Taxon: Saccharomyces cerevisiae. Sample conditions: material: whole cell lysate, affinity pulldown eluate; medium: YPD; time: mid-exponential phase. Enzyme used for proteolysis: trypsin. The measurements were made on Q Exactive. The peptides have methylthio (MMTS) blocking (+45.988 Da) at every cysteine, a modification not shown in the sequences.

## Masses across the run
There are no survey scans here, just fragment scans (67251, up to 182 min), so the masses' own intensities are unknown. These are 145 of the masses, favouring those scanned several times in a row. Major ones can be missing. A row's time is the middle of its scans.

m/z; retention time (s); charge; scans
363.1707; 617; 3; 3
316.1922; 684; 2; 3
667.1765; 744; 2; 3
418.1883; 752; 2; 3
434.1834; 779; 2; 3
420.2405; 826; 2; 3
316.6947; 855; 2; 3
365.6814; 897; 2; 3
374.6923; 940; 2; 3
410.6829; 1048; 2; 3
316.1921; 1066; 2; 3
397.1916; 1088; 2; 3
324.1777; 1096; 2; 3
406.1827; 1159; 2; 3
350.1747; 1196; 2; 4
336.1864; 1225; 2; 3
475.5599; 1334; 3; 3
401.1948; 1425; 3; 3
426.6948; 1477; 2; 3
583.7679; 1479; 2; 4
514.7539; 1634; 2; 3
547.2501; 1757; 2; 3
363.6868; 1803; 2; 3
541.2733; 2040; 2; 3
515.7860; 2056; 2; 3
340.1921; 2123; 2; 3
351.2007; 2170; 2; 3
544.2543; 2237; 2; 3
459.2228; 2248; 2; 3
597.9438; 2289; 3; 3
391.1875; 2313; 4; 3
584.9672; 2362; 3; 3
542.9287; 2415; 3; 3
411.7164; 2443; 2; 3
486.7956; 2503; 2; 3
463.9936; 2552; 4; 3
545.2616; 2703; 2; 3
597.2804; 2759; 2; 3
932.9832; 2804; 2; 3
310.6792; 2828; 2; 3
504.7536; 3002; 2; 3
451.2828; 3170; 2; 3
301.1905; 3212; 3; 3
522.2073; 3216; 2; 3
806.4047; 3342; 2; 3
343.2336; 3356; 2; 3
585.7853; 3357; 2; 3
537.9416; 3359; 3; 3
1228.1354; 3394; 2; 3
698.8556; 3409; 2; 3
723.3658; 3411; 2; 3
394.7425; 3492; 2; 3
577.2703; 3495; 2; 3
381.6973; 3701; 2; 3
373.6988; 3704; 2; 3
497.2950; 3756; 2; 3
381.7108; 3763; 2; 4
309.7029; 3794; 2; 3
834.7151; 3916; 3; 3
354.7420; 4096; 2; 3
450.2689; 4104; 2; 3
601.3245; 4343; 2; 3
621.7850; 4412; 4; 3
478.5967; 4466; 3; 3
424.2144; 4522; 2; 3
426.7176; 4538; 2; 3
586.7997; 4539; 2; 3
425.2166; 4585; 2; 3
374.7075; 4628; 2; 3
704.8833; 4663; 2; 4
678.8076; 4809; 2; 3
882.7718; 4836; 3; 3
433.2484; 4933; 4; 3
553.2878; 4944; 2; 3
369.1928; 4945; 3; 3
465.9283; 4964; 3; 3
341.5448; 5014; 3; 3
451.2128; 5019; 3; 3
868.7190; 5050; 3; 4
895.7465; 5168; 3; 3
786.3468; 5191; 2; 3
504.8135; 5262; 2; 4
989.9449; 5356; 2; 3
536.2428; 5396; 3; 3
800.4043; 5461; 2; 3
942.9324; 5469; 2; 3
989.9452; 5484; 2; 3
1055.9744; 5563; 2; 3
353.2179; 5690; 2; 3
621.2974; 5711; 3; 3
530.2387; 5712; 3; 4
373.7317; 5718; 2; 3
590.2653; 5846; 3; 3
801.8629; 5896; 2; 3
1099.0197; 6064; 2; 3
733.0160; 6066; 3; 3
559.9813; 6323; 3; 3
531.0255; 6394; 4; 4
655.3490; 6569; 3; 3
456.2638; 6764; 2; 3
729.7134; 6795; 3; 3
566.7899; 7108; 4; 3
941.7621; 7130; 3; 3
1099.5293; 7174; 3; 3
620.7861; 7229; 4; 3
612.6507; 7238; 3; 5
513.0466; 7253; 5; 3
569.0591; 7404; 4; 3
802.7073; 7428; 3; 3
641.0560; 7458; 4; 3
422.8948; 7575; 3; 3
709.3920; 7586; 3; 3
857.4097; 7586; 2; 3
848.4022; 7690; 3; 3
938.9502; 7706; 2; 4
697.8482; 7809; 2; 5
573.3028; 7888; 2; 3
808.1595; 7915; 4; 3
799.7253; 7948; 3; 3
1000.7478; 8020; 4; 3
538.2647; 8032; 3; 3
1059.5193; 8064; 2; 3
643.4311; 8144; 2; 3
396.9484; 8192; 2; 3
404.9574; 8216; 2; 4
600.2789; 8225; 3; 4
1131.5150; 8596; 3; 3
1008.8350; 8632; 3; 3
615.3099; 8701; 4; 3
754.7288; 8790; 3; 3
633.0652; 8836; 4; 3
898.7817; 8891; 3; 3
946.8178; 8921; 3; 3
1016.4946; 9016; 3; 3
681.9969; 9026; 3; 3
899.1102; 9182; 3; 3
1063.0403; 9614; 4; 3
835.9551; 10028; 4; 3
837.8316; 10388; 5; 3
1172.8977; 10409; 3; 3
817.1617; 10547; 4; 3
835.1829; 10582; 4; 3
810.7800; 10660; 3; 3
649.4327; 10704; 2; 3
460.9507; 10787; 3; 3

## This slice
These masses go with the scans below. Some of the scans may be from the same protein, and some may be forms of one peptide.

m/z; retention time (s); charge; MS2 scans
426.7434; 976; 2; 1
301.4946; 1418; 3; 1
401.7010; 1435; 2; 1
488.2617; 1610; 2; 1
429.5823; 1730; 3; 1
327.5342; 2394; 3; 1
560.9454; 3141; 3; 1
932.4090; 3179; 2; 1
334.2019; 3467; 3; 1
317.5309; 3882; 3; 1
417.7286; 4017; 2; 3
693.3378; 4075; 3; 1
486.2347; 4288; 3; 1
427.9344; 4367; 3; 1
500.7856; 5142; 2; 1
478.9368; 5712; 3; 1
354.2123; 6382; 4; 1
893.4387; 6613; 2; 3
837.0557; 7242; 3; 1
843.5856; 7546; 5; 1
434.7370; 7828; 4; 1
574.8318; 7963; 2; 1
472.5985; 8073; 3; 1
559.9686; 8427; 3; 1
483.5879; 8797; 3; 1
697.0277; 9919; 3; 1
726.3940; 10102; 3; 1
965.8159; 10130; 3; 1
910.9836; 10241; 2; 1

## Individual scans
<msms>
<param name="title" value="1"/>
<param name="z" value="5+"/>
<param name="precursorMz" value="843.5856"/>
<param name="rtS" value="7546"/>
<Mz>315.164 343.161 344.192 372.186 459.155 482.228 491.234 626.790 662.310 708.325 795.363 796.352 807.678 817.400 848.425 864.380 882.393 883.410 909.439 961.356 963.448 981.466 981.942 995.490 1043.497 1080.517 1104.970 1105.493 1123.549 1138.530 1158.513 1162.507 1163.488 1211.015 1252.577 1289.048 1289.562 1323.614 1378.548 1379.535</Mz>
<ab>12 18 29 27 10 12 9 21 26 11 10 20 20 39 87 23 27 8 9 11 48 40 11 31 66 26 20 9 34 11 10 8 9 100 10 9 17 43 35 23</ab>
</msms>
Best candidate: NDIHDLSSVVGDAVSQGVPDMDGQTTDSSKDPEPNSEDKK - strong
Protein: Uncharacterized endoplasmic reticulum membrane protein YJR015W (YJR015W, P47090)
Fragment assignments: 315.16 [a3], 343.16 [b3], 372.19 [int(VSQG)], 459.16 [int(PDMD)], 482.23 [b9-18^2], 491.23 [b9^2], 626.79 [b12^2], 662.31 [b13^2], 708.33 [b6], 795.36 [b7], 807.68 [y22^3], 817.40 [y7], 864.38 [b8-18], 882.39 [b8], 963.45 [b9-18], 981.47 [b9], 981.94 [y18^2], 1043.50 [y9], 1080.52 [b10], 1104.97 [y20^2], 1158.51 [y10], 1211.02 [y22^2], 1252.58 [b12], 1289.05 [y24^2], 1323.61 [b13]

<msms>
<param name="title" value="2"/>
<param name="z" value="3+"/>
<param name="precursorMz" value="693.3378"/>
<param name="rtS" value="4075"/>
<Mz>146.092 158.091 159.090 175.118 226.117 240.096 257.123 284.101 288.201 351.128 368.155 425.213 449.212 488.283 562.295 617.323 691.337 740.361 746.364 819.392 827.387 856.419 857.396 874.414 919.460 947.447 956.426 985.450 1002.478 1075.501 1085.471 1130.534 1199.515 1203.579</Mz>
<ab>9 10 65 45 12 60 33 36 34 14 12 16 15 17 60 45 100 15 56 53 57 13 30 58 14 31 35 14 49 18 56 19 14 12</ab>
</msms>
Best candidate: RYELEQQQQQEEAELR as its M+1 isotope - very strong
Protein: Exocyst complex component SEC3 (SEC3, P33332)
Fragment assignments: 158.09 [y1-17], 175.12 [y1], 257.12 [int(QQ)], 288.20 [y2], 449.21 [b3], 488.28 [y4], 562.30 [b4], 617.32 [y5], 691.34 [b5], 746.36 [y6], 819.39 [b6], 856.42 [y7-18], 857.40 [y7-17], 874.41 [y7], 919.46 [a7], 947.45 [b7], 985.45 [y8-17], 1002.48 [y8], 1075.50 [b8], 1130.53 [y9], 1203.58 [b9]

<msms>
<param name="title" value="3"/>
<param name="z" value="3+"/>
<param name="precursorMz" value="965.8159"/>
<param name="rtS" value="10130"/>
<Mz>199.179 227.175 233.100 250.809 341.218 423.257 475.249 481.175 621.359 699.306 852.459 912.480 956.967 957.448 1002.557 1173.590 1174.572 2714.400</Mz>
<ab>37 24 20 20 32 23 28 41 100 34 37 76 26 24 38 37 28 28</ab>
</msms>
Best candidate: FSPIPWTANEVFGYINFYQPTYLK - weak
Protein: Vacuolar protein sorting/targeting protein VPS10 (PEP1, P32319), if the peptide is right
Fragment assignments: 423.26 [y3], 621.36 [y5], 699.31 [int(PWTANE)], 912.48 [y7], 1173.59 [y9]

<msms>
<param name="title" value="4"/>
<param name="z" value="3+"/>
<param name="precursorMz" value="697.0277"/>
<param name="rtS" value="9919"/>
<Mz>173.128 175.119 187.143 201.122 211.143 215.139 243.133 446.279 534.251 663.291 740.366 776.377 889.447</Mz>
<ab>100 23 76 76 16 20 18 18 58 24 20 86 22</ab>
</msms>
Best candidate: TVSLDEISLNQLLECPIR - strong
Protein: Exocyst complex component SEC3 (SEC3, P33332)
Fragment assignments: 173.13 [a2], 175.12 [y1], 201.12 [b2], 211.14 [int(PI)], 215.14 [int(EI-28)], 243.13 [int(EI)], 534.25 [y4], 663.29 [y5], 776.38 [y6]

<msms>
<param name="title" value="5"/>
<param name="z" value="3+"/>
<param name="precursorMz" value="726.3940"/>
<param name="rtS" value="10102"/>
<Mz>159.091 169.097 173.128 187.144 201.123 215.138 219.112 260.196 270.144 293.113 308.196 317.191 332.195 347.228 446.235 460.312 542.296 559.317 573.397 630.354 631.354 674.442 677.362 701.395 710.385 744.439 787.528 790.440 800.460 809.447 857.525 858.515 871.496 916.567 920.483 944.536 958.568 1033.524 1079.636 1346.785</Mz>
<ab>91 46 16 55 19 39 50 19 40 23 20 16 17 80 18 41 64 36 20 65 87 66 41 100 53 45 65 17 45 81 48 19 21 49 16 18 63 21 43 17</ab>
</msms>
Best candidate: KFGGSSILENWTLLWNALK - weak / KFGGSSLLENWTLLWNALK - weak
Leucine and isoleucine cannot be told apart here.
Protein: DNA repair/transcription protein MET18/MMS19 (MET18, P40469)
Fragment assignments (top candidate): 159.09 [Imm-W], 260.20 [y2], 631.35 [y5], 677.36 [b7], 744.44 [y6], 790.44 [b8], 857.53 [y7], 958.57 [y8], 1033.52 [b10]

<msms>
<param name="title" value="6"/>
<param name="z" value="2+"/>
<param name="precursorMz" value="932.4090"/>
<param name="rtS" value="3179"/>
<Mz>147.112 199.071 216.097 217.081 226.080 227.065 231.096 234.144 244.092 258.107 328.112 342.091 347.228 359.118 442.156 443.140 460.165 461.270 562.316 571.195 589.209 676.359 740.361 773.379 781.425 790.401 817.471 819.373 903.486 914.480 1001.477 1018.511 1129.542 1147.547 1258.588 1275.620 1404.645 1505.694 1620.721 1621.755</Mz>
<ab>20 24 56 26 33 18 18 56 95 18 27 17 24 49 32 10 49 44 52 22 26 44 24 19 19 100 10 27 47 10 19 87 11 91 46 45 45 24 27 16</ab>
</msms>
Best candidate: NEDTEQEDINNTNLSK - strong
Protein: Histidine permease (HIP1, P06775)
Fragment assignments: 147.11 [y1], 199.07 [int(DT-18)], 216.10 [a2], 217.08 [int(DT)], 226.08 [b2-18], 227.07 [b2-17], 231.10 [int(TE)], 234.14 [y2], 244.09 [b2], 258.11 [int(EQ)], 342.09 [b3-17], 347.23 [y3], 359.12 [b3], 442.16 [b4-18], 443.14 [b4-17], 460.17 [b4], 461.27 [y4], 562.32 [y5], 571.20 [b5-18], 589.21 [b5], 676.36 [y6], 773.38 [y7-17], 790.40 [y7], 903.49 [y8], 1001.48 [y9-17], 1018.51 [y9], 1129.54 [y10-18], 1147.55 [y10], 1258.59 [y11-17], 1275.62 [y11], 1404.65 [y12], 1505.69 [y13], 1620.72 [y14]

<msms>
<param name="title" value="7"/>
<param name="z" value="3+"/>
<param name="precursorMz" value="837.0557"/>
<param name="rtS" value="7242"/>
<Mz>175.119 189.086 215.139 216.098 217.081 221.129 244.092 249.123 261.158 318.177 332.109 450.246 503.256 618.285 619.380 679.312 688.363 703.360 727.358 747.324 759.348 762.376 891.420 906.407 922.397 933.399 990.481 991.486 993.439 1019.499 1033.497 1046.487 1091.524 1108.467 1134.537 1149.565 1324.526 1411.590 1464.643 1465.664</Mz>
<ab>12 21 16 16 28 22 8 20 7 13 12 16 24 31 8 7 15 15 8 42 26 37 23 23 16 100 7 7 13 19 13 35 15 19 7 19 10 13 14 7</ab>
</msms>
Best candidate: LQENEIISAVSSEDADQNDAGFR as its M+1 isotope - strong
Protein: Steryl acetyl hydrolase 1 (SAY1, P53324)
Fragment assignments: 175.12 [y1], 244.09 [int(DAG)], 332.11 [int(SED)], 450.25 [y4], 679.31 [y6], 727.36 [b6], 747.32 [y14-17^2], 922.40 [y8], 993.44 [y9], 1108.47 [y10], 1324.53 [y12], 1411.59 [y13]

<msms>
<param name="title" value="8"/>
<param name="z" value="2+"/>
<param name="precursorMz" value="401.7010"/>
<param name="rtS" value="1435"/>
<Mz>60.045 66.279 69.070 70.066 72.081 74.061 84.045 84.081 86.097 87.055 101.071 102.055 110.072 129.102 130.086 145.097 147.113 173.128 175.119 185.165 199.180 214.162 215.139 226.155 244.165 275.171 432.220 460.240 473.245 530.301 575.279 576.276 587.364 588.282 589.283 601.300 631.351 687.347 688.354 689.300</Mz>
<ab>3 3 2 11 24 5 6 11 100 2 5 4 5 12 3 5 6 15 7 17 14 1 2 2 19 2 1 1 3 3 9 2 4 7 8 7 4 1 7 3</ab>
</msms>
Best candidate: LGDSADPK - weak
Protein: Proteasome chaperone 3 (IRC25, Q07951), if the peptide is right
Fragment assignments: 60.05 [Imm-S], 70.07 [Imm-P], 84.08 [Imm-K-17], 86.10 [Imm-L/I], 129.10 [y1-18], 130.09 [y1-17], 147.11 [y1], 226.16 [y2-18], 244.17 [y2], 689.30 [y7]

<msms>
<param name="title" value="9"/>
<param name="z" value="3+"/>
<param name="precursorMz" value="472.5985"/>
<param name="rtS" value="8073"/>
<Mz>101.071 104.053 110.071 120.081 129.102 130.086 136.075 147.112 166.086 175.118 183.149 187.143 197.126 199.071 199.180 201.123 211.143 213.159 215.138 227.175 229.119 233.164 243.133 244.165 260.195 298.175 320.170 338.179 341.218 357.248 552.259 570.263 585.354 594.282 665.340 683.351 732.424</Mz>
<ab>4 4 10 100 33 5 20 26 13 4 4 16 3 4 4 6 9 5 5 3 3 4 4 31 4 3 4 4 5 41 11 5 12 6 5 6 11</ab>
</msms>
Best candidate: LSHMTLFIDPLK as its M+1 isotope - very strong
Protein: F-box protein DAS1 (DAS1, P47005)
Fragment assignments: 104.05 [Imm-M], 110.07 [Imm-H], 120.08 [Imm-F], 129.10 [y1-18], 130.09 [y1-17], 147.11 [y1], 183.15 [int(PL-28)], 187.14 [int(TL-28)], 197.13 [int(TL-18)], 201.12 [b2], 211.14 [int(PL)], 215.14 [int(TL)], 229.12 [int(ID)], 260.20 [y2], 320.17 [b3-18], 338.18 [b3], 357.25 [y3], 552.26 [b5-18], 570.26 [b5], 585.35 [y5], 665.34 [b6-18], 683.35 [b6], 732.42 [y6]

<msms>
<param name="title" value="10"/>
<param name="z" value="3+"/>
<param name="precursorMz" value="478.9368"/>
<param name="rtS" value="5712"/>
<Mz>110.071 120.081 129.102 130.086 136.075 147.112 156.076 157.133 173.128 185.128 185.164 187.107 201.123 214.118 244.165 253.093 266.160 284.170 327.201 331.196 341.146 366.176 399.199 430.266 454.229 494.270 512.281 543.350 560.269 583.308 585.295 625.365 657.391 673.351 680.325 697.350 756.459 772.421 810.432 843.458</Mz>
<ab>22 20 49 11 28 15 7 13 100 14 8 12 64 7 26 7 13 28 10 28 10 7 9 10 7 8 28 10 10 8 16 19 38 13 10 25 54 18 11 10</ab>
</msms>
Best candidate: DLKPENLLLDHK - very strong
Protein: Serine/threonine-protein kinase GIN4 (GIN4, Q12263)
Fragment assignments: 110.07 [Imm-H], 129.10 [y1-18], 130.09 [y1-17], 147.11 [y1], 201.12 [a2], 266.16 [y2-18], 284.17 [y2], 341.15 [int(PEN)], 366.18 [int(LDH)], 399.20 [y3], 454.23 [int(PENL)], 494.27 [y4-18], 512.28 [y4], 583.31 [b5], 625.37 [y5], 680.33 [b6-17], 697.35 [b6], 810.43 [b7]

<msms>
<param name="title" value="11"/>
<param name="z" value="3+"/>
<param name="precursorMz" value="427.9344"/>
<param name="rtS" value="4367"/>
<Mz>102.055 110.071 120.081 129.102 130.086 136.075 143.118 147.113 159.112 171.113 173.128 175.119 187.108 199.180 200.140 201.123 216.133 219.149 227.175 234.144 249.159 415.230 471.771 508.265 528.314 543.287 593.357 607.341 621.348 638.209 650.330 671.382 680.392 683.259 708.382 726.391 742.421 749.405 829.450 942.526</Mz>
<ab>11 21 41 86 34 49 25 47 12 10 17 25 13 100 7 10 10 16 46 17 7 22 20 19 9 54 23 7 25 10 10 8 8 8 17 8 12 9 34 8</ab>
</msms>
Best candidate: LLILSAKPNNAK - very strong
Protein: Exocyst complex component SEC3 (SEC3, P33332)
Fragment assignments: 129.10 [y1-18], 130.09 [y1-17], 147.11 [y1], 199.18 [a2], 200.14 [y2-18], 201.12 [y2-17], 227.18 [b2], 415.23 [y8^2], 471.77 [y9^2], 528.31 [y10^2], 543.29 [y5], 671.38 [y6], 742.42 [y7], 829.45 [y8]

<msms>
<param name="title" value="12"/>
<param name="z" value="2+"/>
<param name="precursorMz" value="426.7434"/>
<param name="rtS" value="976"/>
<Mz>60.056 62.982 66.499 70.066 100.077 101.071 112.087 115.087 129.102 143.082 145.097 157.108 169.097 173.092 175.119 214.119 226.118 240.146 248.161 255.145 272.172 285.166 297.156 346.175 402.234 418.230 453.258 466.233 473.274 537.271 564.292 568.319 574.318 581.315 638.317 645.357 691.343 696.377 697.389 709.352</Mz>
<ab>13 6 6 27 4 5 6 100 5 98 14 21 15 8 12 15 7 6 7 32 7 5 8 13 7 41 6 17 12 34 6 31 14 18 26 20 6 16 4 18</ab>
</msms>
Best candidate: RQPAQPR - very strong
Protein: Large ribosomal subunit protein eL21A (RPL21A, Q02753) (or a close relative)
Fragment assignments: 70.07 [Imm-P], 101.07 [Imm-Q], 112.09 [Imm-R-17], 157.11 [y1-18], 175.12 [y1], 255.15 [y2-17], 272.17 [y2], 285.17 [b2], 297.16 [int(QPA)], 418.23 [p-17^2], 453.26 [b4], 564.29 [b5-17], 568.32 [y5], 581.32 [b5], 696.38 [y6]

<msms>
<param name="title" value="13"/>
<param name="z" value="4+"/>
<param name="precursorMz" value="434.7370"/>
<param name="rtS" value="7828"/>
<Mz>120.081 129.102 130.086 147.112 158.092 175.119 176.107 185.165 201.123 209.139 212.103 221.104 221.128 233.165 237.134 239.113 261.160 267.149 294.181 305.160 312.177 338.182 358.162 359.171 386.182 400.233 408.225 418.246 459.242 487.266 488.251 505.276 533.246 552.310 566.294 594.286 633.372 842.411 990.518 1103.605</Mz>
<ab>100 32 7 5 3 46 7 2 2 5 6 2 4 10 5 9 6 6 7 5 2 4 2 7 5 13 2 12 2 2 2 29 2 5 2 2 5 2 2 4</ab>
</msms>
Best candidate: FFTHVLDELKPNFK as its M+1 isotope - very strong
Protein: DNA repair/transcription protein MET18/MMS19 (MET18, P40469)
Fragment assignments: 120.08 [Imm-F], 129.10 [y1-18], 130.09 [y1-17], 147.11 [y1], 209.14 [int(HV-28)], 212.10 [int(PN)], 221.10 [int(TH-18)], 237.13 [int(HV)], 239.11 [int(TH)], 267.15 [a2], 294.18 [y2], 338.18 [int(THV)], 358.16 [int(LDE)], 359.17 [int(PNF)], 386.18 [int(FTH)], 408.23 [y3], 487.27 [y4-18], 488.25 [y4-17], 505.28 [y4], 533.25 [b4], 552.31 [y9^2], 633.37 [y5], 842.41 [b7-18], 990.52 [y8], 1103.61 [y9]

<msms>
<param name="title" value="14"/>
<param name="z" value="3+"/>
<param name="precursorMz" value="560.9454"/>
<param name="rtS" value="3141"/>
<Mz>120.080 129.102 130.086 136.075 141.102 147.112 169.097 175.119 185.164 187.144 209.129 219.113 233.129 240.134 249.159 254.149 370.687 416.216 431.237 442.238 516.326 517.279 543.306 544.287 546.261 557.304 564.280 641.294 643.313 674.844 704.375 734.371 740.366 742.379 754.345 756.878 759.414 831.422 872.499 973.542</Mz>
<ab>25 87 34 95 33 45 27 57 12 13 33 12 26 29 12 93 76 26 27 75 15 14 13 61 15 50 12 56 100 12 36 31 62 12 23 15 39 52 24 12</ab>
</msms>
Best candidate: APYSSN(+0.98)STLNEVNKR - weak / APYSSNSTLNEVNKR as its M+1 isotope - very weak
A deamidated peptide is hard to tell from a heavier isotope of the unmodified one.
Protein: Exocyst complex component SEC3 (SEC3, P33332)
Fragment assignments (top candidate): 136.08 [Imm-Y], 141.10 [a2], 169.10 [b2], 175.12 [y1], 209.13 [y3^2], 416.22 [int(STLN)], 516.33 [y4], 742.38 [y6-17], 756.88 [y13^2], 759.41 [y6], 872.50 [y7], 973.54 [y8]

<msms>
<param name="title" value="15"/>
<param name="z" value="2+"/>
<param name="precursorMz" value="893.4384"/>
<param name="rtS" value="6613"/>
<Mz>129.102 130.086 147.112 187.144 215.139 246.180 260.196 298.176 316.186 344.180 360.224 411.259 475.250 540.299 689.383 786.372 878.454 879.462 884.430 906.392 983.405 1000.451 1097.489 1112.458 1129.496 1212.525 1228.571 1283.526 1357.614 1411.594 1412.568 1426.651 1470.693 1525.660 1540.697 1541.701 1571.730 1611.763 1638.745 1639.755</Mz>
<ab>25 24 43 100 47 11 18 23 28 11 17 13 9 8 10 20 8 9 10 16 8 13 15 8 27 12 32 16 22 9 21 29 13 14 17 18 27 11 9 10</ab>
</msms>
Best candidate: no confident match

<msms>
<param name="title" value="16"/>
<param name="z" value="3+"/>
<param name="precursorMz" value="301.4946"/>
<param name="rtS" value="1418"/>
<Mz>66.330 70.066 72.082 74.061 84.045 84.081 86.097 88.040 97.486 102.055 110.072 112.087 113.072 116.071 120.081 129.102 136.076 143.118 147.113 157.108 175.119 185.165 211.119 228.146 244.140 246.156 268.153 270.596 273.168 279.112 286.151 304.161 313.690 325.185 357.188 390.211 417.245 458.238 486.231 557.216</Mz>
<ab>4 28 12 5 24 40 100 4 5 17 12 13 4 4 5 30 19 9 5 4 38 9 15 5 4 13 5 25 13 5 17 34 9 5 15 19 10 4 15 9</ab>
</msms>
Best candidate: AREELER - very strong
Protein: Serine/threonine-protein kinase GIN4 (GIN4, Q12263)
Fragment assignments: 84.05 [Imm-E-18], 86.10 [Imm-L/I], 102.06 [Imm-E], 112.09 [Imm-R-17], 157.11 [y1-18], 175.12 [y1], 211.12 [b2-17], 228.15 [b2], 286.15 [y2-18], 304.16 [y2], 357.19 [b3], 417.25 [y3], 458.24 [a4], 486.23 [b4]

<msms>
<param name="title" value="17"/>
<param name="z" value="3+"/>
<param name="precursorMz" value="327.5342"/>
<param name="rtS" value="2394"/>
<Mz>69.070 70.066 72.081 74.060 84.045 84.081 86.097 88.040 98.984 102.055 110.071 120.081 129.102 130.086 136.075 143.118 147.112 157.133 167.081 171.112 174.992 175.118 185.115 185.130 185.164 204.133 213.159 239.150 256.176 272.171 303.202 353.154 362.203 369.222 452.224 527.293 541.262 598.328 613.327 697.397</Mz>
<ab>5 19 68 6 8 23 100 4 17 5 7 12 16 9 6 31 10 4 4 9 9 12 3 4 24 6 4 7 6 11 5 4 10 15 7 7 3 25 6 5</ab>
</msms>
Best candidate: VLAGISAPPR - moderate
Fragment assignments: 70.07 [Imm-P], 72.08 [Imm-V], 86.10 [Imm-L/I], 143.12 [int(GI-28)], 157.13 [int(LA-28)], 171.11 [int(GI)], 175.12 [y1], 185.12 [y3^2], 185.13 [int(LA)], 185.16 [a2], 213.16 [b2], 272.17 [y2], 369.22 [y3], 527.29 [y5], 697.40 [y7]

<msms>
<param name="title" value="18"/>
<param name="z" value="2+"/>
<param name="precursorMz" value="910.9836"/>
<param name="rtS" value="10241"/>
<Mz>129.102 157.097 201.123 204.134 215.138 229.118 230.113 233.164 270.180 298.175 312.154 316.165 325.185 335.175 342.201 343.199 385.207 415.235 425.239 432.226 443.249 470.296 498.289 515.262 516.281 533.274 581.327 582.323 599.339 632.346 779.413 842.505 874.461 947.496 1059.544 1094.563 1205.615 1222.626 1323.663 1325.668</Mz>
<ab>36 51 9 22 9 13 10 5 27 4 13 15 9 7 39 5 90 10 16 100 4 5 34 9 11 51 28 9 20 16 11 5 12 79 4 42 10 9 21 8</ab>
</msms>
Best candidate: unidentified

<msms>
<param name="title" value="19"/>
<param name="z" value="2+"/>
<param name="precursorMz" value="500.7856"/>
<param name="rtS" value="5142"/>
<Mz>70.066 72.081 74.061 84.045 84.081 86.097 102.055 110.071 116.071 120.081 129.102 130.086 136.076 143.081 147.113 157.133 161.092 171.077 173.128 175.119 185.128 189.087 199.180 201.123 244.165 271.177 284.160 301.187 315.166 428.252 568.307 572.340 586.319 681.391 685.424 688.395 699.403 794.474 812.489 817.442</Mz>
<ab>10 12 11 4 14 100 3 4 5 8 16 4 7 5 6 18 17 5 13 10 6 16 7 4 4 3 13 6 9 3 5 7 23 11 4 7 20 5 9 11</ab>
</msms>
Best candidate: TSLPEVQVK - weak / TSPLEVQVK - very weak
The peaks leave doubt about the order of one residue pair.
Fragment assignments (top candidate): 70.07 [Imm-P], 72.08 [Imm-V], 74.06 [a1], 84.05 [Imm-E-18], 84.08 [Imm-K-17], 86.10 [Imm-L/I], 102.06 [Imm-E], 129.10 [y1-18], 130.09 [y1-17], 147.11 [y1], 161.09 [a2], 171.08 [b2-18], 173.13 [int(SL-28)], 189.09 [b2], 201.12 [int(SL)], 284.16 [b3-18], 681.39 [y6-18], 699.40 [y6], 794.47 [y7-18], 812.49 [y7]

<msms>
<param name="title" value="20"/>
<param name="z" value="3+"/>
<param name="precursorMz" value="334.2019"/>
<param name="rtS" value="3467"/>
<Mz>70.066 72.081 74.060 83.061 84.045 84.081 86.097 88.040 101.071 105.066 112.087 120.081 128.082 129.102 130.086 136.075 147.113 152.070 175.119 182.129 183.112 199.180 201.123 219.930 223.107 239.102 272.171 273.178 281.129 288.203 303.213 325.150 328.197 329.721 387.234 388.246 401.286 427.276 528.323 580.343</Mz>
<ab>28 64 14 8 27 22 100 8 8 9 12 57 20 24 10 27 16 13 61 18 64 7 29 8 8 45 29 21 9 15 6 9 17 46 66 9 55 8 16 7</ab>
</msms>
Best candidate: QVDLTLRR - very strong
Protein: Histidine permease (HIP1, P06775)
Fragment assignments: 72.08 [Imm-V], 74.06 [Imm-T], 84.05 [Imm-Q-17], 86.10 [Imm-L/I], 88.04 [Imm-D], 101.07 [a1], 112.09 [Imm-R-17], 175.12 [y1], 273.18 [y4^2], 325.15 [b3-18], 328.20 [p-18^3], 329.72 [y5^2], 387.23 [y6^2], 427.28 [y3-17], 528.32 [y4-17]

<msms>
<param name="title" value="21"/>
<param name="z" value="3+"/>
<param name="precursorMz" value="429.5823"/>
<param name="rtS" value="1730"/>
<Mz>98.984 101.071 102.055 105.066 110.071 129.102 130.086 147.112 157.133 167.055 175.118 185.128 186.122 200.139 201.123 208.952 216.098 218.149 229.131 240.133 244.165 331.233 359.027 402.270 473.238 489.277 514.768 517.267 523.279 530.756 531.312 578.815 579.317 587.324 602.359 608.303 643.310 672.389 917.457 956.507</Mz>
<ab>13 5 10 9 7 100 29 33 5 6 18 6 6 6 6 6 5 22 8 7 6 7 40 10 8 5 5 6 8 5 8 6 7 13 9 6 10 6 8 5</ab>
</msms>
Best candidate: LKKEEQEALAK - very strong
Protein: Exocyst complex component SEC3 (SEC3, P33332)
Fragment assignments: 101.07 [Imm-Q], 102.06 [Imm-E], 129.10 [y1-18], 130.09 [y1-17], 147.11 [y1], 200.14 [y2-18], 201.12 [y2-17], 218.15 [y2], 331.23 [y3], 402.27 [y4], 514.77 [y9-17^2], 523.28 [y9^2], 531.31 [y5], 578.82 [y10-17^2], 579.32 [y10-17^2+i], 587.32 [y10^2], 917.46 [y8], 956.51 [b8]

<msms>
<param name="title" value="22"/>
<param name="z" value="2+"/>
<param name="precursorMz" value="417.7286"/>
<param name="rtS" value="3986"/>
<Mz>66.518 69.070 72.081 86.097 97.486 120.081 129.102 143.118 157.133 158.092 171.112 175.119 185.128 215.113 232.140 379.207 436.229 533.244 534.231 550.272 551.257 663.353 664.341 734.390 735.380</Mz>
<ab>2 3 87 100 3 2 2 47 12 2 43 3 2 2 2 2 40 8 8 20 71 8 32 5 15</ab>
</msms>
Best candidate: none found

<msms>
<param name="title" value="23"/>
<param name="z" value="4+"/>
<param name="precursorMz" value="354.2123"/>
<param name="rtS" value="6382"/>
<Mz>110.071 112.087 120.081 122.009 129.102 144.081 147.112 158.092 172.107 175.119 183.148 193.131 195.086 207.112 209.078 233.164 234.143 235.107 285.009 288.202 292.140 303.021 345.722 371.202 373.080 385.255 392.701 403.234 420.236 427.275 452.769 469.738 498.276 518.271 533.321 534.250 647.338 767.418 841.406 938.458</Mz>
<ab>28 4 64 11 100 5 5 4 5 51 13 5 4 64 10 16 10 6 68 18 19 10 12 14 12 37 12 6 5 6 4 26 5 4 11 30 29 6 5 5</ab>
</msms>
Best candidate: unknown

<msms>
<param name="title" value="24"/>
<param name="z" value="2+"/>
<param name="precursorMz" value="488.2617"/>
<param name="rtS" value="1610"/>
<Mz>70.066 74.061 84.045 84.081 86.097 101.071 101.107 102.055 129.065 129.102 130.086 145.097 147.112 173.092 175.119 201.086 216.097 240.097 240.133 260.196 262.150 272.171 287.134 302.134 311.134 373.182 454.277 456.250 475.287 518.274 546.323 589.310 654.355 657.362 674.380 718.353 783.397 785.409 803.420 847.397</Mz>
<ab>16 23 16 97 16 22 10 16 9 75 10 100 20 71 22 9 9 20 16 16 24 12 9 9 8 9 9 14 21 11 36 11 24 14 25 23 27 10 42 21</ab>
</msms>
Best candidate: TAEQASQIK - strong
Protein: Maintenance of telomere capping protein 1 (MTC1, P47018)
Fragment assignments: 74.06 [a1], 84.05 [Imm-E-18], 84.08 [Imm-K-17], 86.10 [Imm-L/I], 101.07 [Imm-Q], 101.11 [Imm-K], 102.06 [Imm-E], 129.10 [y1-18], 130.09 [y1-17], 145.10 [a2], 147.11 [y1], 173.09 [b2], 201.09 [int(AE)], 216.10 [int(SQ)], 260.20 [y2], 287.13 [int(QAS)], 302.13 [b3], 475.29 [y4], 546.32 [y5], 674.38 [y6], 785.41 [y7-18], 803.42 [y7]
Another precursor seems to contribute: KEEAPM(+15.99)VR (2+), giving 175.12 [y1], 518.27 [y4], 589.31 [y5], 718.35 [y6], 847.40 [y7]

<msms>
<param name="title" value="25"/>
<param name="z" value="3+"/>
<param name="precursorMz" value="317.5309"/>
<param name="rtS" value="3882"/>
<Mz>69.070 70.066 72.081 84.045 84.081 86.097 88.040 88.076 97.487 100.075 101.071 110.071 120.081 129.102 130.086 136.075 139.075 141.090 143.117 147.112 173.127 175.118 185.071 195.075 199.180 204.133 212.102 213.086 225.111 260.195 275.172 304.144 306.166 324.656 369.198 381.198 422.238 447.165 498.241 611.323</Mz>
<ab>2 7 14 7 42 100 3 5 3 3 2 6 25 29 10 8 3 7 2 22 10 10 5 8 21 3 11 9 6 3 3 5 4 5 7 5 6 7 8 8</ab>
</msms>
Best candidate: IILLEHGR - strong
Protein: Methyltransferase OMS1, mitochondrial (OMS1, Q06668)
Fragment assignments: 84.05 [Imm-E-18], 86.10 [Imm-L/I], 110.07 [Imm-H], 175.12 [y1], 199.18 [a2], 306.17 [y5^2], 369.20 [y3], 498.24 [y4], 611.32 [y5]

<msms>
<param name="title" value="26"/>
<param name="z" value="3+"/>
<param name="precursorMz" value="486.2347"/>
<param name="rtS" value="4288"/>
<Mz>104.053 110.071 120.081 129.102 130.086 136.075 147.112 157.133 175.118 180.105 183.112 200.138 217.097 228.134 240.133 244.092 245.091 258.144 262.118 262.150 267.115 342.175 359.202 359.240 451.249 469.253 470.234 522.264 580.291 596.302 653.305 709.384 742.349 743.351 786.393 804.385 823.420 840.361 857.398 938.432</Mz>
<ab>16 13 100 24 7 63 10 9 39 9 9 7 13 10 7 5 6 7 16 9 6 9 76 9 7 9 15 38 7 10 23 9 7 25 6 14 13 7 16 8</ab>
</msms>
Best candidate: FNEKDGLMYPSR - very strong
Protein: UDP-N-acetylglucosamine--dolichyl-phosphate N-acetylglucosaminephosphotransferase (ALG7, P07286)
Fragment assignments: 104.05 [Imm-M], 120.08 [Imm-F], 136.08 [Imm-Y], 175.12 [y1], 180.11 [y3^2], 240.13 [int(EK-18)], 244.09 [int(NE)], 245.09 [b2-17], 258.14 [int(EK)], 262.12 [b2], 262.15 [y2], 342.18 [y3-17], 359.20 [y3], 522.26 [y4], 653.31 [y5], 804.39 [b7], 938.43 [y8]

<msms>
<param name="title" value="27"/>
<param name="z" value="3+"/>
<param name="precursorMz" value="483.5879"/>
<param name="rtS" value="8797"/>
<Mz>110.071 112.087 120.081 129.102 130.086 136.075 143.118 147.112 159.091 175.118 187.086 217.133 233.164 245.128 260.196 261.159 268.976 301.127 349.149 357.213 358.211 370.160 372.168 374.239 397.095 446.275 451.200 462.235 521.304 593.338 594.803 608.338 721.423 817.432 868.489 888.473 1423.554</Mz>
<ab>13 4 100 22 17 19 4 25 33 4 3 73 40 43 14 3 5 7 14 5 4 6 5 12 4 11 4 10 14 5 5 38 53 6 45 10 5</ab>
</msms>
Best candidate: FIGGWASHFWLK - very strong
Protein: Putative oligopeptide transporter YGL114W (YGL114W, P53134)
Fragment assignments: 110.07 [Imm-H], 120.08 [Imm-F], 129.10 [y1-18], 130.09 [y1-17], 147.11 [y1], 159.09 [Imm-W], 233.16 [a2], 260.20 [y2], 261.16 [b2], 301.13 [int(GGW)], 372.17 [int(SHF)], 446.28 [y3], 593.34 [y4], 594.80 [y10^2], 817.43 [y6], 888.47 [y7]

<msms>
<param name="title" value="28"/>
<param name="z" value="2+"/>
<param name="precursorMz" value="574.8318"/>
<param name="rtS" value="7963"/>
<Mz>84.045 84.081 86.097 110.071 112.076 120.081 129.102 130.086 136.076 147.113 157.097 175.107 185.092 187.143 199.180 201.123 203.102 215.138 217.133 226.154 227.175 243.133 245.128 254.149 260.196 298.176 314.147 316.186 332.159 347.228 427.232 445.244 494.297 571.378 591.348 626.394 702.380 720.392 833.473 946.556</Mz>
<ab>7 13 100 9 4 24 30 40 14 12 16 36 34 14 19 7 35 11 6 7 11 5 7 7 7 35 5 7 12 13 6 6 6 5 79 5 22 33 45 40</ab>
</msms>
Best candidate: TTLLEPFSLK - very strong
Protein: Protein COS6 (COS6, P53344) (or a close relative)
Fragment assignments: 84.05 [Imm-E-18], 84.08 [Imm-K-17], 86.10 [Imm-L/I], 120.08 [Imm-F], 129.10 [y1-18], 130.09 [y1-17], 147.11 [y1], 175.11 [a2], 185.09 [b2-18], 187.14 [int(TL-28)], 199.18 [int(LL-28)], 201.12 [int(SL)], 203.10 [b2], 215.14 [int(TL)], 217.13 [int(PF-28)], 227.18 [int(LL)], 243.13 [int(LE)], 245.13 [int(PF)], 260.20 [y2], 298.18 [b3-18], 314.15 [int(PFS-18)], 316.19 [b3], 332.16 [int(PFS)], 347.23 [y3], 445.24 [int(PFSL)], 494.30 [y4], 591.35 [y5], 702.38 [y6-18], 720.39 [y6], 833.47 [y7], 946.56 [y8]

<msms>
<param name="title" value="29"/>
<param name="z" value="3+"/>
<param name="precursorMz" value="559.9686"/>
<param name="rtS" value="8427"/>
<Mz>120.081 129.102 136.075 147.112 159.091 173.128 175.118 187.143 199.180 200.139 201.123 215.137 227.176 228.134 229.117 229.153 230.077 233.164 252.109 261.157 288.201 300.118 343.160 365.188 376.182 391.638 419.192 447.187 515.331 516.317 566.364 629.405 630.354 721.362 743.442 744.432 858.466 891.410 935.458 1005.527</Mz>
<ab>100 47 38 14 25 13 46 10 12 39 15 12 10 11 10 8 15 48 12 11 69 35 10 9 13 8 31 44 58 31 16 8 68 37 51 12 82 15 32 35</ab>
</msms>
Best candidate: NINHLEVDIDNILR - very strong
Protein: Serine/threonine-protein kinase GIN4 (GIN4, Q12263)
Fragment assignments: 175.12 [y1], 199.18 [int(IL-28)], 200.14 [a2], 201.12 [int(EV-28)], 227.18 [int(IL)], 228.13 [b2], 229.12 [int(EV)], 230.08 [int(DN)], 252.11 [int(NH)], 288.20 [y2], 343.16 [int(IDN)], 515.33 [y4], 630.35 [y5], 721.36 [b6], 743.44 [y6], 858.47 [y7], 935.46 [b8]

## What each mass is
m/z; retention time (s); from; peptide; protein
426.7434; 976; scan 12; RQPAQPR; RPL21A (or a close relative)
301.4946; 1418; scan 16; AREELER; GIN4
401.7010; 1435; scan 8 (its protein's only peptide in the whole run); LGDSADPK (uncertain); IRC25, if the peptide is right (rests on one peptide)
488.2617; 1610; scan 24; TAEQASQIK; MTC1
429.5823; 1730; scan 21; LKKEEQEALAK; SEC3
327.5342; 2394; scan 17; VLAGISAPPR (uncertain); -
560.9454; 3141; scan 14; APYSSN(+0.98)STLNEVNKR (uncertain); SEC3
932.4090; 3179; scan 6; NEDTEQEDINNTNLSK; HIP1
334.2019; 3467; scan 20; QVDLTLRR; HIP1
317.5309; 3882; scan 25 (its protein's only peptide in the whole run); IILLEHGR; OMS1 (rests on one peptide)
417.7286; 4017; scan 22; unlabelled; -
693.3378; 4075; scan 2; RYELEQQQQQEEAELR as its M+1 isotope; SEC3
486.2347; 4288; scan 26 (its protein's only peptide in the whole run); FNEKDGLMYPSR; ALG7 (rests on one peptide)
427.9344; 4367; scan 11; LLILSAKPNNAK; SEC3
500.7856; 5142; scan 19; TSLPEVQVK (uncertain); -
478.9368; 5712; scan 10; DLKPENLLLDHK; GIN4
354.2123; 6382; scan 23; unlabelled; -
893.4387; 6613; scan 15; unlabelled; -
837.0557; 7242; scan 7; LQENEIISAVSSEDADQNDAGFR as its M+1 isotope; SAY1
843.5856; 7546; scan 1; NDIHDLSSVVGDAVSQGVPDMDGQTTDSSKDPEPNSEDKK; YJR015W
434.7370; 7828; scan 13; FFTHVLDELKPNFK as its M+1 isotope; MET18
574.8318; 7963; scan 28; TTLLEPFSLK; COS6 (or a close relative)
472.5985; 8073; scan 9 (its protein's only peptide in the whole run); LSHMTLFIDPLK as its M+1 isotope; DAS1 (rests on one peptide)
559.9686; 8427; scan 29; NINHLEVDIDNILR; GIN4
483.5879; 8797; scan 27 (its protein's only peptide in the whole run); FIGGWASHFWLK; YGL114W (rests on one peptide)
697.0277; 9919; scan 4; TVSLDEISLNQLLECPIR; SEC3
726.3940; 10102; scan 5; KFGGSSILENWTLLWNALK (I or L uncertain); MET18
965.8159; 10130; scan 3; FSPIPWTANEVFGYINFYQPTYLK (uncertain); PEP1, if the peptide is right
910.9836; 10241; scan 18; unlabelled; -

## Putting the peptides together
- Scans 2, 4, 11, 14 and 21: 5 peptides of Exocyst complex component SEC3 (SEC3, P33332). These scans cover residues 138-149, 314-343, 438-448 and 736-753 of its 1336 residues.
- Scans 5 and 13: 2 peptides of DNA repair/transcription protein MET18/MMS19 (MET18, P40469). These scans cover residues 290-308 and 366-379 of its 1032 residues.
- Scans 6 and 20: 2 peptides of Histidine permease (HIP1, P06775). These scans cover residues 73-88 and 572-579 of its 603 residues.
- Scans 10, 16 and 29: 3 peptides of Serine/threonine-protein kinase GIN4 (GIN4, Q12263). These scans cover residues 156-167, 575-581 and 648-661 of its 1142 residues.